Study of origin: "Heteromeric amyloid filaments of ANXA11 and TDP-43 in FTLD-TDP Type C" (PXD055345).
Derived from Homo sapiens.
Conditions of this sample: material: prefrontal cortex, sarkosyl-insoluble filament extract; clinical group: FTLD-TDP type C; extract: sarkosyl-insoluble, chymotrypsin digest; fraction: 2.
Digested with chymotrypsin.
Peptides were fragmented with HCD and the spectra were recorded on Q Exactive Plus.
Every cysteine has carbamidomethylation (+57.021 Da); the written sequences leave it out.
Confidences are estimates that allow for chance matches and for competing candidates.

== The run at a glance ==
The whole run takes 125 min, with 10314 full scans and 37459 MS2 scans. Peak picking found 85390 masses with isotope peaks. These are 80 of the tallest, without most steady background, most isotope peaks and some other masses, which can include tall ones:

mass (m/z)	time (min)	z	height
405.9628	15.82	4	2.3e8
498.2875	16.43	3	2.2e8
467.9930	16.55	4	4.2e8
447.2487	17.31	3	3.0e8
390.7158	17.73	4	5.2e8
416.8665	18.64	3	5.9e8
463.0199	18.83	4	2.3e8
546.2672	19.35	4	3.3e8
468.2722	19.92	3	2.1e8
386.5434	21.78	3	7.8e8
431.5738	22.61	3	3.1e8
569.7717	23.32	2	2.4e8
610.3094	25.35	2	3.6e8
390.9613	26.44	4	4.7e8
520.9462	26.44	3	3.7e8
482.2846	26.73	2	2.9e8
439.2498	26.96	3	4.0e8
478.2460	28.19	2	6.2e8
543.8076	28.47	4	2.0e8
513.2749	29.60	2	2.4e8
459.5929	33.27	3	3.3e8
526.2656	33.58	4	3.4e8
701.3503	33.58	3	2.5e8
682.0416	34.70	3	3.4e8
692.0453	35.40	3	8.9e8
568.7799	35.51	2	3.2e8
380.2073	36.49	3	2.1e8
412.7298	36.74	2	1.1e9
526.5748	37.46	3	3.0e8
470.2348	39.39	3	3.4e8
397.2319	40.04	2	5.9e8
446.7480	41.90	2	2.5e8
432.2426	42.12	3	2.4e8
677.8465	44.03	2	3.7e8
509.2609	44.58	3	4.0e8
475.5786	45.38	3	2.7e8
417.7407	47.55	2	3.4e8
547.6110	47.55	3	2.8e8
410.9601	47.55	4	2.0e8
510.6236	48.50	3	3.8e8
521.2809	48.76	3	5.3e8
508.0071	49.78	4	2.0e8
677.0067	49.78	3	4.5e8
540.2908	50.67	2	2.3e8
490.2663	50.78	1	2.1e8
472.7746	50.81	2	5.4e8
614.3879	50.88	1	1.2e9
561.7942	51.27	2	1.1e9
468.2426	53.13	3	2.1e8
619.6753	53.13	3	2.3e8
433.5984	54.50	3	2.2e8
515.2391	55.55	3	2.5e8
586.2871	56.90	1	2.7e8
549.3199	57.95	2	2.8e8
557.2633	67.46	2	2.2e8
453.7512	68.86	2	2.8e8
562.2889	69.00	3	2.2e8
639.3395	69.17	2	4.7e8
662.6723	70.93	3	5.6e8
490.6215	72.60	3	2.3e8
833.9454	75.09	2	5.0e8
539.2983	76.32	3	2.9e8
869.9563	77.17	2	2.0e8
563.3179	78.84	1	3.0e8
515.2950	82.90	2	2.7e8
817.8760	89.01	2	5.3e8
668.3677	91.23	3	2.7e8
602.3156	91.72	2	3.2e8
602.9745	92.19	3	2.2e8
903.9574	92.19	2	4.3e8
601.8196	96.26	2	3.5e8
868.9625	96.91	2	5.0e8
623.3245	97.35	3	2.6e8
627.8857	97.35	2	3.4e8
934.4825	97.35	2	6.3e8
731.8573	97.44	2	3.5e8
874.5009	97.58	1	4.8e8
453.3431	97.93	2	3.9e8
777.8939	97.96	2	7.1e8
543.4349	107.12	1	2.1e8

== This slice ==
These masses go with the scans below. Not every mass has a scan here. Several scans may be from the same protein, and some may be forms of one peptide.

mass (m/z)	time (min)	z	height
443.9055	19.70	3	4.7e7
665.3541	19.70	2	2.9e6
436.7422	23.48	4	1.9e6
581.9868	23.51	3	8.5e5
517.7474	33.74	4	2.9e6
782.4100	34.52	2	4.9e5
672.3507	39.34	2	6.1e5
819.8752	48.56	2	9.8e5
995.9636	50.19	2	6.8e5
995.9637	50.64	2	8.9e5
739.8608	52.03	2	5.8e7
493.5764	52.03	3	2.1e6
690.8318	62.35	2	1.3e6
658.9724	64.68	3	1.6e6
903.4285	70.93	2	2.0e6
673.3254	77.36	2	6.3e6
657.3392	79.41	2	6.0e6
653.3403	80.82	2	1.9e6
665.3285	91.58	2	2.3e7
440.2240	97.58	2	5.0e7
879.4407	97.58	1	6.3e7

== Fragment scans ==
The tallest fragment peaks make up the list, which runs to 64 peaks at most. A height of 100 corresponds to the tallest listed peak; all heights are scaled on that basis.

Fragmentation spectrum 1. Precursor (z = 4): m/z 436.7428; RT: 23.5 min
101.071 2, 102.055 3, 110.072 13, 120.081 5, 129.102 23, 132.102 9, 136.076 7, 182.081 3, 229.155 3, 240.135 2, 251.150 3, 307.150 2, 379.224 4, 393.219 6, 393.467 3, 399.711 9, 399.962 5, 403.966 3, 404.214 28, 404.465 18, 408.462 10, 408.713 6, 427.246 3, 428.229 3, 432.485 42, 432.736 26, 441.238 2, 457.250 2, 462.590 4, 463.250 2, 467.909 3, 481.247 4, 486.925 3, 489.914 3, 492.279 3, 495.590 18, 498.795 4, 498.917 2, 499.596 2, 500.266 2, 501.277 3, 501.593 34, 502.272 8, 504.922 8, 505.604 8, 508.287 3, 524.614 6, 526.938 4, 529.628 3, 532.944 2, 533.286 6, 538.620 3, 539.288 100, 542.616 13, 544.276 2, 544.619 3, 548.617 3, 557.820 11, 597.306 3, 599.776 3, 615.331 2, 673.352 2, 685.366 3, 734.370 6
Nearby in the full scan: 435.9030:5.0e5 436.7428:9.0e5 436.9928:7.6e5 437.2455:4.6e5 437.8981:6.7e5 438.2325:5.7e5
Assignments: 539.29 (y14^3), 432.49 (parent-NH3^4), 432.74 (parent-NH3^4 isotope), 557.82 (y10^2), 399.71 (b7-H2O^2), 132.10 (y1), 505.60 (y13^3), 408.71 (b7^2), 462.59 (y12^3), 102.06 (imm(E)), 508.29 (y9^2), 673.35 (y6), 307.15 (b5-NH3^2), 101.07 (imm(Q)), 615.33 (y11^2)
Rank 1: KTERDVSVRQRAADL [confident, 98%]
Protein: AP-2 complex subunit alpha-1 (AP2A1, O95782)

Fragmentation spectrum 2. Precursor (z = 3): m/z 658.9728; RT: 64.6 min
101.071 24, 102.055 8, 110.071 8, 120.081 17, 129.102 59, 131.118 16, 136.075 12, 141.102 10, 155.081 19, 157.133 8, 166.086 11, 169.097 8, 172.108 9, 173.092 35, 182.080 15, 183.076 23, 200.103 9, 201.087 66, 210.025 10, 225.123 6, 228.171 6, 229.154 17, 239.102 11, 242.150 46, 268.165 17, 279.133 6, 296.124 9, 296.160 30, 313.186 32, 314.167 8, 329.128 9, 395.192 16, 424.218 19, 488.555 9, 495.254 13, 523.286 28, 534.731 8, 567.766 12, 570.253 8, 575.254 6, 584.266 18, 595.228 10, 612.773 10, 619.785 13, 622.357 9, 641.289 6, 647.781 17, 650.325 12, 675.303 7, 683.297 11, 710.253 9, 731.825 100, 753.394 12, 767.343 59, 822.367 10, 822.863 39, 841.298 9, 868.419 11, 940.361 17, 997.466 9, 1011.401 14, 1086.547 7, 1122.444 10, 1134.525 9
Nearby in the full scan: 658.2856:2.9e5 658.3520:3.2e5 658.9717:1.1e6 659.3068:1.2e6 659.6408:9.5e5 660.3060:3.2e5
Assignments: 731.83 (y13^2), 201.09 (b2), 767.34 (y14^2), 242.15 (internal-LQ), 822.86 (y15-NH3^2), 173.09 (a2), 313.19 (internal-ALQ), 296.16 (b3-H2O), 523.29 (y5), 101.07 (imm(Q)), 183.08 (b2-H2O), 424.22 (b4-H2O), 647.78 (y11^2), 395.19 (y4), 182.08 (y1), 495.25 (b5-H2O), 753.39 (y7), 136.08 (imm(Y)), 567.77 (y10^2), 868.42 (y8), 239.10 (y2), 683.30 (y12^2), 822.37 (y15-H2O^2), 595.23 (internal-PACHE), 141.10 (internal-AP-CO), 172.11 (internal-QA-CO), 710.25 (internal-PACHEN[Deamidated]), 200.10 (internal-QA), 1134.53 (y10), 296.12 (y3), 329.13 (internal-PAC), 997.47 (y9), 622.36 (y6), 314.17 (b3), 102.06 (a1), 110.07 (imm(H)), 169.10 (internal-AP), 228.17 (internal-VK)
Rank 1: EALQAPACHEN[Deamidated]MVKVGGY [confident, 99%]
Protein: AP-2 complex subunit alpha-1 (AP2A1, O95782)

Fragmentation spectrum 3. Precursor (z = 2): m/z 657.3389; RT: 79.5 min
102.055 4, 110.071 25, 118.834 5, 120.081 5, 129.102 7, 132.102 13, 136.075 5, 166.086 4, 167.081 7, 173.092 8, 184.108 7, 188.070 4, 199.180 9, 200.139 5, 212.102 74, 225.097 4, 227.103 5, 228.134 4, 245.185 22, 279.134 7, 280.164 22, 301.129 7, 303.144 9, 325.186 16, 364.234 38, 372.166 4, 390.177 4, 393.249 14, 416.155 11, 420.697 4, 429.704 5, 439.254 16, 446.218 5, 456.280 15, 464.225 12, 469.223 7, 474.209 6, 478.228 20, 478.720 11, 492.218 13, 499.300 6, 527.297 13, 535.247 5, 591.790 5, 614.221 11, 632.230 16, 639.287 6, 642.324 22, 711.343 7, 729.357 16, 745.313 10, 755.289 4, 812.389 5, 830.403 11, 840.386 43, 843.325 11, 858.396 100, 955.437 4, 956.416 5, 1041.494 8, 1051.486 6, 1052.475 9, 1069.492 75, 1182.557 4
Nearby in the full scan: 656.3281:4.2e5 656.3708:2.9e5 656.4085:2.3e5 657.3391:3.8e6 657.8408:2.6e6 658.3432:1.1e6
Assignments: 858.40 (b7), 1069.49 (b9), 212.10 (internal-PN), 840.39 (b7-H2O), 364.23 (b3), 110.07 (imm(H)), 642.32 (b5), 245.19 (y2), 478.23 (b8^2), 729.36 (b6), 439.25 (y4-NH3), 325.19 (internal-PNL), 456.28 (y4), 132.10 (y1), 527.30 (b4), 416.16 (internal-HYD), 830.40 (a7), 199.18 (a2), 1052.48 (b9-NH3), 1041.49 (a9), 184.11 (internal-PN-CO), 469.22 (b8-H2O^2), 301.13 (internal-HY), 711.34 (b6-H2O), 1051.49 (b9-H2O), 499.30 (a4), 136.08 (imm(Y)), 429.70 (b7^2), 227.10 (internal-EP), 535.25 (b9^2), 200.14 (internal-NL-CO), 591.79 (b10^2), 228.13 (internal-NL), 102.06 (imm(E)), 420.70 (b7-H2O^2)
Rank 1: IIHYDSEPNLL [confident, 99%]
Protein: AP-2 complex subunit alpha-1 (AP2A1, O95782)

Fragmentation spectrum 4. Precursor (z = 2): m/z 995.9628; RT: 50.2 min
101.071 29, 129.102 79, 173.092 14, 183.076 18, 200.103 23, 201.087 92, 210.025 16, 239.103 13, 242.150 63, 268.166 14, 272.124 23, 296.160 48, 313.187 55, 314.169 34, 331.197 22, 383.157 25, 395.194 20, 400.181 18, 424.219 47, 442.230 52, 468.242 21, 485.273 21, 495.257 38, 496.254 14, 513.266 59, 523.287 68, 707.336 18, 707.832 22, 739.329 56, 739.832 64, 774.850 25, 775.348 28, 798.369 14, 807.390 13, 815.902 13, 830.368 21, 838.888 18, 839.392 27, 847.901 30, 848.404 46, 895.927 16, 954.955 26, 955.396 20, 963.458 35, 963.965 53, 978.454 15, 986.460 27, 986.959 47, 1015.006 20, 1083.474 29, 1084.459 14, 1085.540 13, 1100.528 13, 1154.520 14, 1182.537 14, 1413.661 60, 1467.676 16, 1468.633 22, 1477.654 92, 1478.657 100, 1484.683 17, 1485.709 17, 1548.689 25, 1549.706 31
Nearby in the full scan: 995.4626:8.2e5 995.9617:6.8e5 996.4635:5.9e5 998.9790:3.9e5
Assignments: 1478.66 (y13 isotope), 201.09 (b2), 1477.65 (y13), 523.29 (y5), 739.83 (y13^2 isotope), 242.15 (internal-LQ), 1413.66 (y13-CH4SO), 513.27 (b5), 739.33 (y13^2), 313.19 (internal-ALQ), 963.97 (parent-CH4SO^2 isotope), 442.23 (b4), 296.16 (b3-H2O), 424.22 (b4-H2O), 986.96 (parent-NH3^2), 848.40 (b15^2 isotope), 495.26 (b5-H2O), 963.46 (parent-CH4SO^2), 314.17 (b3), 847.90 (b15^2), 101.07 (imm(Q)), 775.35 (y14^2 isotope), 839.39 (b15-NH3^2), 986.46 (parent-H2O^2), 1548.69 (y14), 774.85 (y14^2), 200.10 (internal-QA), 707.83 (y13-CH4SO^2 isotope), 485.27 (a5), 830.37 (y15-NH3^2), 395.19 (y4), 707.34 (y13-CH4SO^2), 183.08 (b2-H2O), 838.89 (y15^2), 895.93 (b17-H2O^2), 978.45 (b9), 173.09 (a2), 798.37 (b14^2), 239.10 (y2), 1085.54 (y10-CH4SO)
Rank 1: EALQAPACHENM[Oxidation]VKVGGY with an M+1 precursor [confident, 99%]
Protein: AP-2 complex subunit alpha-1 (AP2A1, O95782)

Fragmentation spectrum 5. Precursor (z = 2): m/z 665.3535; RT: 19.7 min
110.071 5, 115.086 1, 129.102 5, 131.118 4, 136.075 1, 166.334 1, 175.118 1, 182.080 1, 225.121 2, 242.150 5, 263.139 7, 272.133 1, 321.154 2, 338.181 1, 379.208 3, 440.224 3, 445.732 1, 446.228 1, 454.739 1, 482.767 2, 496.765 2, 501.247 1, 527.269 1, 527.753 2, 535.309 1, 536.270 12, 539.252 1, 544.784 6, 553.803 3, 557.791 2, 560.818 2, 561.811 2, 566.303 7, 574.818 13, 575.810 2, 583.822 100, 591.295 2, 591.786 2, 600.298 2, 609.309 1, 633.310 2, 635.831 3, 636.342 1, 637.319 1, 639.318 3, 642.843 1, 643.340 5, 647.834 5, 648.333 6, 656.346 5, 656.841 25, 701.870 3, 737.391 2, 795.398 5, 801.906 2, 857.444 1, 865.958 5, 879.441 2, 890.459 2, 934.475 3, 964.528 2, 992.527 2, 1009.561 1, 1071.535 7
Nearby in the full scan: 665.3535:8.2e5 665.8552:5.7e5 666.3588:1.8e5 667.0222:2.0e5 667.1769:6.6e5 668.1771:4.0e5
Assignments: 656.84 (parent-NH3^2), 574.82 (b9^2), 536.27 (y8-NH3^2), 1071.54 (y8-NH3), 566.30 (b9-NH3^2), 544.78 (y8^2), 795.40 (y6), 656.35 (parent-H2O^2), 242.15 (b2), 110.07 (imm(H)), 934.48 (y7-NH3), 440.22 (b7^2), 379.21 (b3), 321.15 (y2-NH3), 879.44 (b7), 496.77 (b8^2), 225.12 (b2-NH3), 992.53 (b8), 600.30 (y9-NH3^2), 964.53 (a8), 535.31 (b4), 338.18 (y2), 136.08 (imm(Y)), 182.08 (y1)
Rank 1: LQHRETNLRY [confident, 99%]
Protein: AP-2 complex subunit alpha-1 (AP2A1, O95782) (or a close relative)

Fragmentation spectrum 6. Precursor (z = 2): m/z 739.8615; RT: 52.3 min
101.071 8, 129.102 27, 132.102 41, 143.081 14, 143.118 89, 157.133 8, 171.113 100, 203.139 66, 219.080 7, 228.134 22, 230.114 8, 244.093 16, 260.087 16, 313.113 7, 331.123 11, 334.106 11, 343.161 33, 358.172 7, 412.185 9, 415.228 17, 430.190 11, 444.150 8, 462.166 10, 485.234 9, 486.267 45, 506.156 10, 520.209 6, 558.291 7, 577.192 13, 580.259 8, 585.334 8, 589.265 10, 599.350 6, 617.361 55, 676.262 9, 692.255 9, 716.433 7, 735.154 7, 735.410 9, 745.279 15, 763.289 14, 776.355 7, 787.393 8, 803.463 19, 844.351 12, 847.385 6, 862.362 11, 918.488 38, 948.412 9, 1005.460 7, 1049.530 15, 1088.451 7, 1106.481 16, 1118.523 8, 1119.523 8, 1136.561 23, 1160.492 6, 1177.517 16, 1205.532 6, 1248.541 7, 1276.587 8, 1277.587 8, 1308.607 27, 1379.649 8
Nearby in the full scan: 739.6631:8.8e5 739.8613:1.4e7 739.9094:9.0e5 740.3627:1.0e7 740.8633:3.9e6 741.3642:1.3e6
Assignments: 171.11 (b2), 143.12 (a2), 203.14 (y2), 617.36 (y6), 132.10 (y1), 918.49 (y9), 343.16 (b4), 1308.61 (y13), 1136.56 (y11), 228.13 (b3), 803.46 (y8), 415.23 (internal-KQSA), 244.09 (internal-AGD), 260.09 (internal-GDS), 745.28 (b8-H2O), 1049.53 (y10), 143.08 (internal-AA), 763.29 (b8), 844.35 (b9-H2O), 331.12 (internal-AGDS), 862.36 (b9), 430.19 (b5), 334.11 (internal-DSM), 676.26 (b7), 412.19 (b5-H2O), 101.07 (imm(Q)), 1119.52 (b11 isotope), 230.11 (internal-SAA), 1118.52 (b11), 1277.59 (b13 isotope), 1276.59 (b13), 1379.65 (y14), 358.17 (internal-QSAA), 716.43 (y7), 219.08 (internal-SM), 599.35 (y6-H2O)
Rank 1: VAGDSMDSVKQSAAL [confident, 99%]
Protein: AP-2 complex subunit alpha-1 (AP2A1, O95782)

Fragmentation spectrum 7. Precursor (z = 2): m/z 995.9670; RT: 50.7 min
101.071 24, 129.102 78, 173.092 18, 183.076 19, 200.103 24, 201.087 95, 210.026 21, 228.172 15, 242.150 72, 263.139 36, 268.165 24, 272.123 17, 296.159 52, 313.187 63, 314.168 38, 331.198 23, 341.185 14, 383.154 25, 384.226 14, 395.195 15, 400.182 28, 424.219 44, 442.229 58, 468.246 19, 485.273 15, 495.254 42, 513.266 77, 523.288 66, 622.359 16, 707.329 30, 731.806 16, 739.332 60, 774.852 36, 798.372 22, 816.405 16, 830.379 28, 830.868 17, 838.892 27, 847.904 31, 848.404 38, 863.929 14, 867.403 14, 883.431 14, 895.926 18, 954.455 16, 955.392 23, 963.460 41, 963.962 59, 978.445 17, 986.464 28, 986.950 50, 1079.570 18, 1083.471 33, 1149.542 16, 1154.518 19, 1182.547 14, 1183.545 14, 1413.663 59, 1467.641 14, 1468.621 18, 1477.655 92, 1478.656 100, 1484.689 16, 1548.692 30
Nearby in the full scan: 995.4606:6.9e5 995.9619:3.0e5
Assignments: 1478.66 (y13 isotope), 201.09 (b2), 1477.66 (y13), 513.27 (b5), 242.15 (internal-LQ), 523.29 (y5), 313.19 (internal-ALQ), 739.33 (y13^2), 963.96 (parent-CH4SO^2 isotope), 1413.66 (y13-CH4SO), 442.23 (b4), 296.16 (b3-H2O), 986.95 (parent-NH3^2), 424.22 (b4-H2O), 495.25 (b5-H2O), 963.46 (parent-CH4SO^2), 848.40 (b15^2 isotope), 314.17 (b3), 774.85 (y14^2), 847.90 (b15^2), 707.33 (y13-CH4SO^2), 1548.69 (y14), 986.46 (parent-H2O^2), 830.38 (y15-NH3^2), 838.89 (y15^2), 200.10 (internal-QA), 101.07 (imm(Q)), 798.37 (b14^2), 183.08 (b2-H2O), 895.93 (b17-H2O^2), 173.09 (a2), 978.45 (b9), 1149.54 (y10), 622.36 (y6), 1484.69 (y14-CH4SO), 228.17 (internal-VK), 395.20 (y4), 485.27 (a5), 1467.64 (b13), 867.40 (b16-H2O^2), 384.23 (internal-ALQA), 883.43 (y8)
Rank 1: EALQAPACHENM[Oxidation]VKVGGY with an M+1 precursor [confident, 99%]
Protein: AP-2 complex subunit alpha-1 (AP2A1, O95782)

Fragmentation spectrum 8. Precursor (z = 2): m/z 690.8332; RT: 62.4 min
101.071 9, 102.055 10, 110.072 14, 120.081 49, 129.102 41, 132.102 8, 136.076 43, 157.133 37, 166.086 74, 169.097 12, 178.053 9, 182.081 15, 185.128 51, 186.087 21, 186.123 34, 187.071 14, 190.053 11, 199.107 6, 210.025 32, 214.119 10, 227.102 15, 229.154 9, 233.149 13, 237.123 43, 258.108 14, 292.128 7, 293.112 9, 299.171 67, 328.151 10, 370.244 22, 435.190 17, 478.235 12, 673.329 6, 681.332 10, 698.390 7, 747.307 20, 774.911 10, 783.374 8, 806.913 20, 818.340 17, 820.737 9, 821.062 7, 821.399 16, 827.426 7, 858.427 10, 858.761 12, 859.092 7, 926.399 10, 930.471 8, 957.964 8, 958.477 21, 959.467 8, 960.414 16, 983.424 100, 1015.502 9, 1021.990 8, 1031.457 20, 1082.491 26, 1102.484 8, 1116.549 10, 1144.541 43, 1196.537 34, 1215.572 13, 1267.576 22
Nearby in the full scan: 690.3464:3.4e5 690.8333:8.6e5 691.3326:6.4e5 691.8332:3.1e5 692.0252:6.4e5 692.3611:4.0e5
Assignments: 983.42 (y9), 166.09 (y1), 299.17 (b3), 185.13 (b2), 120.08 (imm(F)), 1144.54 (b11), 237.12 (y2), 157.13 (a2), 1196.54 (y11), 186.12 (internal-NV-CO), 1082.49 (y10), 1267.58 (y12), 186.09 (internal-AN), 958.48 (b9), 187.07 (internal-GE), 258.11 (internal-GEA), 1215.57 (b12), 926.40 (y8), 102.06 (imm(E)), 214.12 (internal-NV), 1116.55 (a11), 1015.50 (b10), 698.39 (b7)
Rank 1: IANVGSREMGEAF [confident, 99%]
Protein: AP-2 complex subunit alpha-1 (AP2A1, O95782)

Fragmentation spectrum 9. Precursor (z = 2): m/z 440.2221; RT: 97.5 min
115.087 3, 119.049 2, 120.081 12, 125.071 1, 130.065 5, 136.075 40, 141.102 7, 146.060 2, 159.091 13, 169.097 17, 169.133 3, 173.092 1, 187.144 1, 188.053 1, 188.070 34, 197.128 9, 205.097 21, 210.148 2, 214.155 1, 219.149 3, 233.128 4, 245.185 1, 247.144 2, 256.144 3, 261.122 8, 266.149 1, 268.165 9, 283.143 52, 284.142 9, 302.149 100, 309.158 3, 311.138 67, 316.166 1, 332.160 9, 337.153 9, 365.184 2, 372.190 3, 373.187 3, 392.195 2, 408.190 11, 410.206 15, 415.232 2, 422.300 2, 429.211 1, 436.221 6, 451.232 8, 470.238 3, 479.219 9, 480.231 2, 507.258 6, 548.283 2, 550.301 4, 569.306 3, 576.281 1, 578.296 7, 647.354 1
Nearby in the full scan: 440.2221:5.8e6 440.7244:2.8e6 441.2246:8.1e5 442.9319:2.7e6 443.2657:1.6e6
Assignments: 302.15 (y2), 311.14 (b2), 283.14 (a2), 136.08 (imm(Y)), 205.10 (y1), 169.10 (internal-PA), 410.21 (b3), 159.09 (imm(W)), 120.08 (imm(F)), 197.13 (internal-VP), 268.17 (internal-VPA), 141.10 (internal-PA-CO), 578.30 (b5), 507.26 (b4), 550.30 (a5), 569.31 (y5), 373.19 (y3), 470.24 (y4), 169.13 (internal-VP-CO), 219.15 (internal-FV-CO), 392.20 (b3-H2O), 247.14 (internal-FV), 415.23 (internal-FVPA), 266.15 (internal-PAP)
Rank 1: YFVPAPW [confident, 99%]
Protein: AP-2 complex subunit alpha-1 (AP2A1, O95782) (or a close relative)

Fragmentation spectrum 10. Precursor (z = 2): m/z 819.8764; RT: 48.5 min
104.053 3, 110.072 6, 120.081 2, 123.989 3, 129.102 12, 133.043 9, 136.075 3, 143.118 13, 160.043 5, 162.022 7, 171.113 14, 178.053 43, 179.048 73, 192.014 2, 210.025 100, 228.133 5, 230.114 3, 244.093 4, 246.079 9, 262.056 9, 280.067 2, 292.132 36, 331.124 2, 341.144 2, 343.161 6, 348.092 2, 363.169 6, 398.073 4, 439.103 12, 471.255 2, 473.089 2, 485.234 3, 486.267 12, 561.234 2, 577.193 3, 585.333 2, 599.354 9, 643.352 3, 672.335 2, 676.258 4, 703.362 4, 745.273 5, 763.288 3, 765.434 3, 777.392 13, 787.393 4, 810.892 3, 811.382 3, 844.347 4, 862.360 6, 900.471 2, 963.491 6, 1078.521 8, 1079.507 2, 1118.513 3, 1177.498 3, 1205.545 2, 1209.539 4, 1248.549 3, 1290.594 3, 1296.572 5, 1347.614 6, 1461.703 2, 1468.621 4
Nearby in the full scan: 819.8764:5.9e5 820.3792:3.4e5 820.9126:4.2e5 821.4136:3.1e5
Against scan 6, the neutral mass is about 160.03 Da heavier. The peaks in common include scan 6's b2, b3, b4, b7, b8, b9 and b11. Moved by the same mass: scan 6's y1 to 292.13 (y2 here), y2 to 363.17 (y3 here), y6 to 777.39 (y7 here), y8 to 963.49 (y9 here), y9 to 1078.52 (y10 here).
Assignments: 179.05 (y1), 292.13 (y2), 171.11 (b2), 143.12 (a2), 777.39 (y7), 133.04 (imm(C(cam))), 1078.52 (y10), 343.16 (b4), 1347.61 (b14), 963.49 (y9), 862.36 (b9), 363.17 (y3), 228.13 (b3), 844.35 (b9-H2O), 676.26 (b7), 244.09 (internal-AGD), 763.29 (b8), 1118.51 (b11), 104.05 (imm(M)), 230.11 (internal-SAA), 331.12 (internal-AGDS), 1205.55 (b12), 561.23 (b6)
Rank 1: VAGDSMDSVKQSAALC [confident, 99%]
Protein: AP-2 complex subunit alpha-1 (AP2A1, O95782)

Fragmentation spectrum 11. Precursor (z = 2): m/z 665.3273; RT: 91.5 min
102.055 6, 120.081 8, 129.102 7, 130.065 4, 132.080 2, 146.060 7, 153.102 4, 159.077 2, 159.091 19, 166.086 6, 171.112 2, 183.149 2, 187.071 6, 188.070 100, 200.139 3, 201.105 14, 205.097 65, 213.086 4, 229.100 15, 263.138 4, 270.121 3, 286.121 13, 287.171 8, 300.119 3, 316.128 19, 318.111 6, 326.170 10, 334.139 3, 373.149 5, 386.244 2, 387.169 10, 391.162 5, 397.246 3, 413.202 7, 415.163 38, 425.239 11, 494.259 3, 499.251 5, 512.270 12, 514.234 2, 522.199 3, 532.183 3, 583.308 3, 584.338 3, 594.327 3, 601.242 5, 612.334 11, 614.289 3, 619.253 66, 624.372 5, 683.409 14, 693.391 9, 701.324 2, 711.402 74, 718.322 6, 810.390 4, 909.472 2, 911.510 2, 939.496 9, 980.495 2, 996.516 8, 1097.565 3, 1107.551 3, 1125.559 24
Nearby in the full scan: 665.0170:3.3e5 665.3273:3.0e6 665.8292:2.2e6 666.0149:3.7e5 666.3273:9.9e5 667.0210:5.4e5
Assignments: 711.40 (b7), 619.25 (y5), 205.10 (y1), 415.16 (internal-PMGE), 1125.56 (b11), 159.09 (imm(W)), 316.13 (y2-H2O), 229.10 (internal-PM), 683.41 (a7), 201.11 (internal-PM-CO), 286.12 (internal-PMG), 425.24 (internal-PDLV), 612.33 (b6), 326.17 (internal-PDL), 939.50 (b9), 693.39 (b7-H2O), 996.52 (b10), 287.17 (b3), 413.20 (internal-SPDL), 187.07 (internal-GE), 102.06 (imm(E)), 318.11 (internal-MGE), 718.32 (y6), 499.25 (b5), 391.16 (y3), 373.15 (y3-H2O), 601.24 (y5-H2O), 213.09 (internal-PD), 200.14 (b2), 522.20 (y4), 584.34 (a6), 300.12 (internal-SPD), 1097.57 (a11), 1107.55 (b11-H2O), 594.33 (b6-H2O), 334.14 (y2), 159.08 (internal-AS)
Rank 1: KASPDLVPMGEW [confident, 99%]
Protein: AP-2 complex subunit alpha-1 (AP2A1, O95782)

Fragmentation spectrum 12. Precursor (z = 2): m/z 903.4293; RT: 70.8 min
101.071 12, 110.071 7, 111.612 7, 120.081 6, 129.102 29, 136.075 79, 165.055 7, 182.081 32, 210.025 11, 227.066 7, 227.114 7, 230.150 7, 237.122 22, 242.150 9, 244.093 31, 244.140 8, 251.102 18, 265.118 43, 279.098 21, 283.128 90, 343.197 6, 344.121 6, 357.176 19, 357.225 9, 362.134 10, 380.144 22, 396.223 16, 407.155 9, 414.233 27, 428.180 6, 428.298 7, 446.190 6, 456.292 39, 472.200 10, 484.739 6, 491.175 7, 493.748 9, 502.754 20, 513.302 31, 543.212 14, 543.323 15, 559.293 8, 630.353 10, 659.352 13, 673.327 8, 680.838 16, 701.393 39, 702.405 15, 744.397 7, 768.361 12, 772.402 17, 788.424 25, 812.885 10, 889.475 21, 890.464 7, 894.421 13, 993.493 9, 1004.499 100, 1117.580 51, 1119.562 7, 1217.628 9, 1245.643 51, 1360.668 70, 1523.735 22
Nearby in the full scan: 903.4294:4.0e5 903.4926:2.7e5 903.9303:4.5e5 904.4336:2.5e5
Assignments: 1004.50 (b10), 283.13 (y2), 136.08 (imm(Y)), 1360.67 (b13), 1117.58 (b11), 1245.64 (b12), 265.12 (y2-H2O), 701.39 (b7), 456.29 (b4), 182.08 (y1), 244.09 (internal-QD), 788.42 (b8), 1523.74 (b14), 380.14 (internal-DYT), 279.10 (internal-DY), 889.48 (b9), 502.75 (b10^2), 357.18 (internal-DLQ), 251.10 (internal-DY-CO), 680.84 (b13^2), 543.32 (b5), 543.21 (y4-H2O), 894.42 (parent-H2O^2), 101.07 (imm(Q)), 362.13 (internal-DYT-H2O), 812.89 (b15^2), 630.35 (b6), 472.20 (internal-DLQD), 407.16 (internal-QDY), 493.75 (b10-H2O^2), 242.15 (internal-LQ), 357.23 (b3), 244.14 (b2), 559.29 (b11^2), 428.30 (a4), 227.11 (b2-NH3), 428.18 (y3-H2O), 446.19 (y3)
Rank 1: SRIVSSASTDLQDYTY [confident, 99%]
Protein: AP-2 complex subunit alpha-1 (AP2A1, O95782)

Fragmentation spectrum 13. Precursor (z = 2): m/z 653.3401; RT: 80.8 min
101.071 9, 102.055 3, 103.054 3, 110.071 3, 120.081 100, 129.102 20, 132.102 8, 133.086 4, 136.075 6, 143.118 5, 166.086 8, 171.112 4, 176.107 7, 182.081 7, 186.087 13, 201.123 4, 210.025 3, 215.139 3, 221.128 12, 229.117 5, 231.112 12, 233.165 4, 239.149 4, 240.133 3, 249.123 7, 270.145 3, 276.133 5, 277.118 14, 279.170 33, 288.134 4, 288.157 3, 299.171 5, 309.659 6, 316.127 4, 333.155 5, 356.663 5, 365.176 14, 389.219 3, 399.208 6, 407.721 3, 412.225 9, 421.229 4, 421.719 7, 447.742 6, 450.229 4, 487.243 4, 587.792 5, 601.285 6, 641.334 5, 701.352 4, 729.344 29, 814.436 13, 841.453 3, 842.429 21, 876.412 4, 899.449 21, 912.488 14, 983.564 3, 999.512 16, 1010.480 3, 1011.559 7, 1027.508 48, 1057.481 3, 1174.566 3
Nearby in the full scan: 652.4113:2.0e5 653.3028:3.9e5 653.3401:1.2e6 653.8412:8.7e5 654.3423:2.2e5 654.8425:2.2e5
Assignments: 120.08 (imm(F)), 1027.51 (b9), 279.17 (y2), 729.34 (b6), 842.43 (b7), 899.45 (b8), 999.51 (a9), 365.18 (b6^2), 814.44 (a7), 186.09 (internal-GQ), 101.07 (imm(Q)), 132.10 (y1), 421.72 (b7^2), 601.29 (b5), 299.17 (internal-QLG), 143.12 (internal-LG-CO), 587.79 (b10^2), 276.13 (internal-QF), 356.66 (b6-NH3^2), 333.16 (internal-GQF), 171.11 (internal-LG), 701.35 (a6), 450.23 (b8^2), 487.24 (b4), 239.15 (b2-NH3), 1010.48 (b9-NH3), 389.22 (y3-H2O), 1174.57 (b10)
Rank 1: VRACNQLGQFL [confident, 99%]
Protein: AP-2 complex subunit alpha-1 (AP2A1, O95782) (or a close relative)
Further peaks fit a co-eluting peptide: QRLGADVTAVEF/2 at m/z 653.34, with 166.09 (y1), 641.33 (b6), 841.45 (b8), 912.49 (b9), 1011.56 (b10)

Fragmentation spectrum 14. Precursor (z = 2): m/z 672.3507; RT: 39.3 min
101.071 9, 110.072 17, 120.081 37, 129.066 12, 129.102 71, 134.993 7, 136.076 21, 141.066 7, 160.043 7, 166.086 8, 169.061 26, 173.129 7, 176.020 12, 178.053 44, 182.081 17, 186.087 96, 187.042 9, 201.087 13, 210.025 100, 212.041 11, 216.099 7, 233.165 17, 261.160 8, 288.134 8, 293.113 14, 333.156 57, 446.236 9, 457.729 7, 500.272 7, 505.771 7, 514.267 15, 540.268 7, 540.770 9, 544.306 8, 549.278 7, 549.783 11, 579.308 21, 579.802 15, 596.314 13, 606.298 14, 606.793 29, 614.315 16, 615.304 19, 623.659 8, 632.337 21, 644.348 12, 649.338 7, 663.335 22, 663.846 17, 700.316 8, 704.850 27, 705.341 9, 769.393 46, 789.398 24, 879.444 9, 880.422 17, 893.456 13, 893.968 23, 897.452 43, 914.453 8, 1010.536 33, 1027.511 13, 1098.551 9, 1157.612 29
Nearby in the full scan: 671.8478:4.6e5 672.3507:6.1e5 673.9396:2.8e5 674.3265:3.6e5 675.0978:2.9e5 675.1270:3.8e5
Assignments: 186.09 (b2), 333.16 (b3), 769.39 (y6), 897.45 (y7), 120.08 (imm(F)), 1010.54 (y8), 1157.61 (y9), 169.06 (b2-NH3), 663.34 (parent-NH3^2), 579.31 (y9^2), 632.34 (y5), 615.30 (y5-NH3), 233.17 (internal-FL-CO), 110.07 (imm(H)), 880.42 (y7-NH3), 606.30 (b10^2), 549.78 (b9^2 isotope), 879.44 (y7-H2O), 446.24 (b4), 101.07 (imm(Q)), 540.77 (b9-NH3^2), 261.16 (internal-FL), 540.27 (b9-H2O^2), 216.10 (internal-TN), 505.77 (y8^2), 549.28 (b9^2)
Rank 1: GQFLQHRETNL with an M+1 precursor [confident, 99%]
Protein: AP-2 complex subunit alpha-1 (AP2A1, O95782) (or a close relative)

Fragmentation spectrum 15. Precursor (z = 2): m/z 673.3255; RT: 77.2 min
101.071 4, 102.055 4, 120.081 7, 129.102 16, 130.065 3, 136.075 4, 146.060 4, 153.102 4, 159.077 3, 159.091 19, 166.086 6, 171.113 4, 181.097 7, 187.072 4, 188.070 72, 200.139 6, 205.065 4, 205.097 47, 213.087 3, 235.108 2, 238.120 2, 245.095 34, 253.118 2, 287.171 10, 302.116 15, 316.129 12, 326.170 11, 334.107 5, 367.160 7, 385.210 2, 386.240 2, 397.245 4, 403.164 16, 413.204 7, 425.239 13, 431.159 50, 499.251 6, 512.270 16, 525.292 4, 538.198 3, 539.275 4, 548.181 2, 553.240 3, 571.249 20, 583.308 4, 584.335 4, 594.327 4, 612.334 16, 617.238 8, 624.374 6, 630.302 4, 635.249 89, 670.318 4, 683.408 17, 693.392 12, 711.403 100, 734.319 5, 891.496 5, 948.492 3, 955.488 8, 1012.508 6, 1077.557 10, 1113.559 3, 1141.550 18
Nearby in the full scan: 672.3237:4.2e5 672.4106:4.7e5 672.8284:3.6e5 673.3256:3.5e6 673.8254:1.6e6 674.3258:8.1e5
Relative to scan 11, this peptide measures about 16.00 Da heavier. Shared peaks include that scan's b2, b3, b5, b6, b7 and y1. Moved by the same mass: scan 11's b9 to 955.49, b10 to 1012.51, b11 to 1141.55, y4 to 538.20, y5 to 635.25.
Assignments: 711.40 (b7), 635.25 (y5), 431.16 (internal-PM[Oxidation]GE), 205.10 (y1), 245.10 (internal-PM[Oxidation]), 571.25 (y5-CH4SO), 159.09 (imm(W)), 1141.55 (b11), 683.41 (a7), 612.33 (b6), 302.12 (internal-PM[Oxidation]G), 425.24 (internal-PDLV), 693.39 (b7-H2O), 316.13 (y2-H2O), 326.17 (internal-PDL), 287.17 (b3), 1077.56 (b11-CH4SO), 955.49 (b9), 617.24 (y5-H2O), 413.20 (internal-SPDL), 1012.51 (b10), 499.25 (b5), 200.14 (b2), 334.11 (internal-M[Oxidation]GE), 734.32 (y6), 891.50 (b9-CH4SO), 187.07 (internal-GE), 102.06 (imm(E)), 594.33 (b6-H2O), 670.32 (y6-CH4SO), 205.07 (internal-M[Oxidation]G), 213.09 (internal-PD), 538.20 (y4), 1113.56 (a11), 159.08 (internal-AS)
Rank 1: KASPDLVPM[Oxidation]GEW [confident, 99%]
Protein: AP-2 complex subunit alpha-1 (AP2A1, O95782)

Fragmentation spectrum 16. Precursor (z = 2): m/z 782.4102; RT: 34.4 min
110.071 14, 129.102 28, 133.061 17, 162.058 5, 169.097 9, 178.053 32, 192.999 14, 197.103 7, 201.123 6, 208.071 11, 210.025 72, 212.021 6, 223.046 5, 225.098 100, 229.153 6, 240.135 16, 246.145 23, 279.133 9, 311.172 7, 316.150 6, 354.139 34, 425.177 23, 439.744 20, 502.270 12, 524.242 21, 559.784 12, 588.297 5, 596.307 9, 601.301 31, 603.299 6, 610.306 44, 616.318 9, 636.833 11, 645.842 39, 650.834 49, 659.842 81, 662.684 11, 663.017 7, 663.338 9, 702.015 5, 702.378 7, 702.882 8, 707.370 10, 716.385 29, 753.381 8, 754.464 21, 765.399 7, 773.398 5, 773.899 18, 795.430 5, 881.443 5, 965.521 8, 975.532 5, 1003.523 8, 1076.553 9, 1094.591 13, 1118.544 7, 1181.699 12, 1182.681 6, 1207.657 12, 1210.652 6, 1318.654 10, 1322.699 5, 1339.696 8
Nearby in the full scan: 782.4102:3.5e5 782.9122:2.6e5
Assignments: 225.10 (b2), 659.84 (b12^2), 650.83 (b12-H2O^2), 610.31 (b11^2), 354.14 (b3), 601.30 (b11-H2O^2), 716.39 (b13^2), 246.15 (y2), 425.18 (b4), 524.24 (b5), 773.90 (parent-NH3^2), 133.06 (y1), 110.07 (imm(H)), 502.27 (b9^2), 559.78 (b10^2), 707.37 (b13-H2O^2), 1318.65 (b12), 1003.52 (b9), 753.38 (b7), 1118.54 (b10), 197.10 (a2), 201.12 (internal-TV), 316.15 (internal-DTV), 773.40 (parent-H2O^2), 1322.70 (y12-NH3), 975.53 (a9)
Rank 1: SHEAVKTHIDTVIN [confident, 99%]
Protein: AP-2 complex subunit alpha-1 (AP2A1, O95782)

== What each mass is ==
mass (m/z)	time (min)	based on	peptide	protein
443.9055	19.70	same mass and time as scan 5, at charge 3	LQHRETNLRY	AP2A1 (or a close relative)
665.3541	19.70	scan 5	LQHRETNLRY	AP2A1 (or a close relative)
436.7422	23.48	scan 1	KTERDVSVRQRAADL	AP2A1
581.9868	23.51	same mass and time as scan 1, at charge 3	KTERDVSVRQRAADL	AP2A1
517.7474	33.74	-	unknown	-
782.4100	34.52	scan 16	SHEAVKTHIDTVIN	AP2A1
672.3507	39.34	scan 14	GQFLQHRETNL with an M+1 precursor	AP2A1 (or a close relative)
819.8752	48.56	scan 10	VAGDSMDSVKQSAALC	AP2A1
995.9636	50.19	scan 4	EALQAPACHENM[Oxidation]VKVGGY with an M+1 precursor	AP2A1
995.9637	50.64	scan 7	EALQAPACHENM[Oxidation]VKVGGY with an M+1 precursor	AP2A1
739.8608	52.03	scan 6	VAGDSMDSVKQSAAL	AP2A1
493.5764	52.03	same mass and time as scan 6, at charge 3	VAGDSMDSVKQSAAL	AP2A1
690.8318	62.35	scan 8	IANVGSREMGEAF	AP2A1
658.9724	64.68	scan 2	EALQAPACHEN[Deamidated]MVKVGGY	AP2A1
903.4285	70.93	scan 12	SRIVSSASTDLQDYTY	AP2A1
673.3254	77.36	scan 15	KASPDLVPM[Oxidation]GEW	AP2A1
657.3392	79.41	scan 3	IIHYDSEPNLL	AP2A1
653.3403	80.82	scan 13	VRACNQLGQFL	AP2A1 (or a close relative)
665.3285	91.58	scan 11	KASPDLVPMGEW	AP2A1
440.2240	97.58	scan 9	YFVPAPW	AP2A1 (or a close relative)
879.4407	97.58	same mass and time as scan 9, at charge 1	YFVPAPW	AP2A1 (or a close relative)

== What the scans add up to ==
- Scans 1, 2, 3, 4, 5, 6, 7, 8, 9, 10, 11, 12, 13, 14, 15 and 16: 13 peptides of AP-2 complex subunit alpha-1 (AP2A1, O95782). These scans cover residues 135-147, 156-171, 177-188, 234-256, 317-347, 362-375, 378-392 and 485-502 of its 977 residues. 4 of the peptides could also come from a close relative.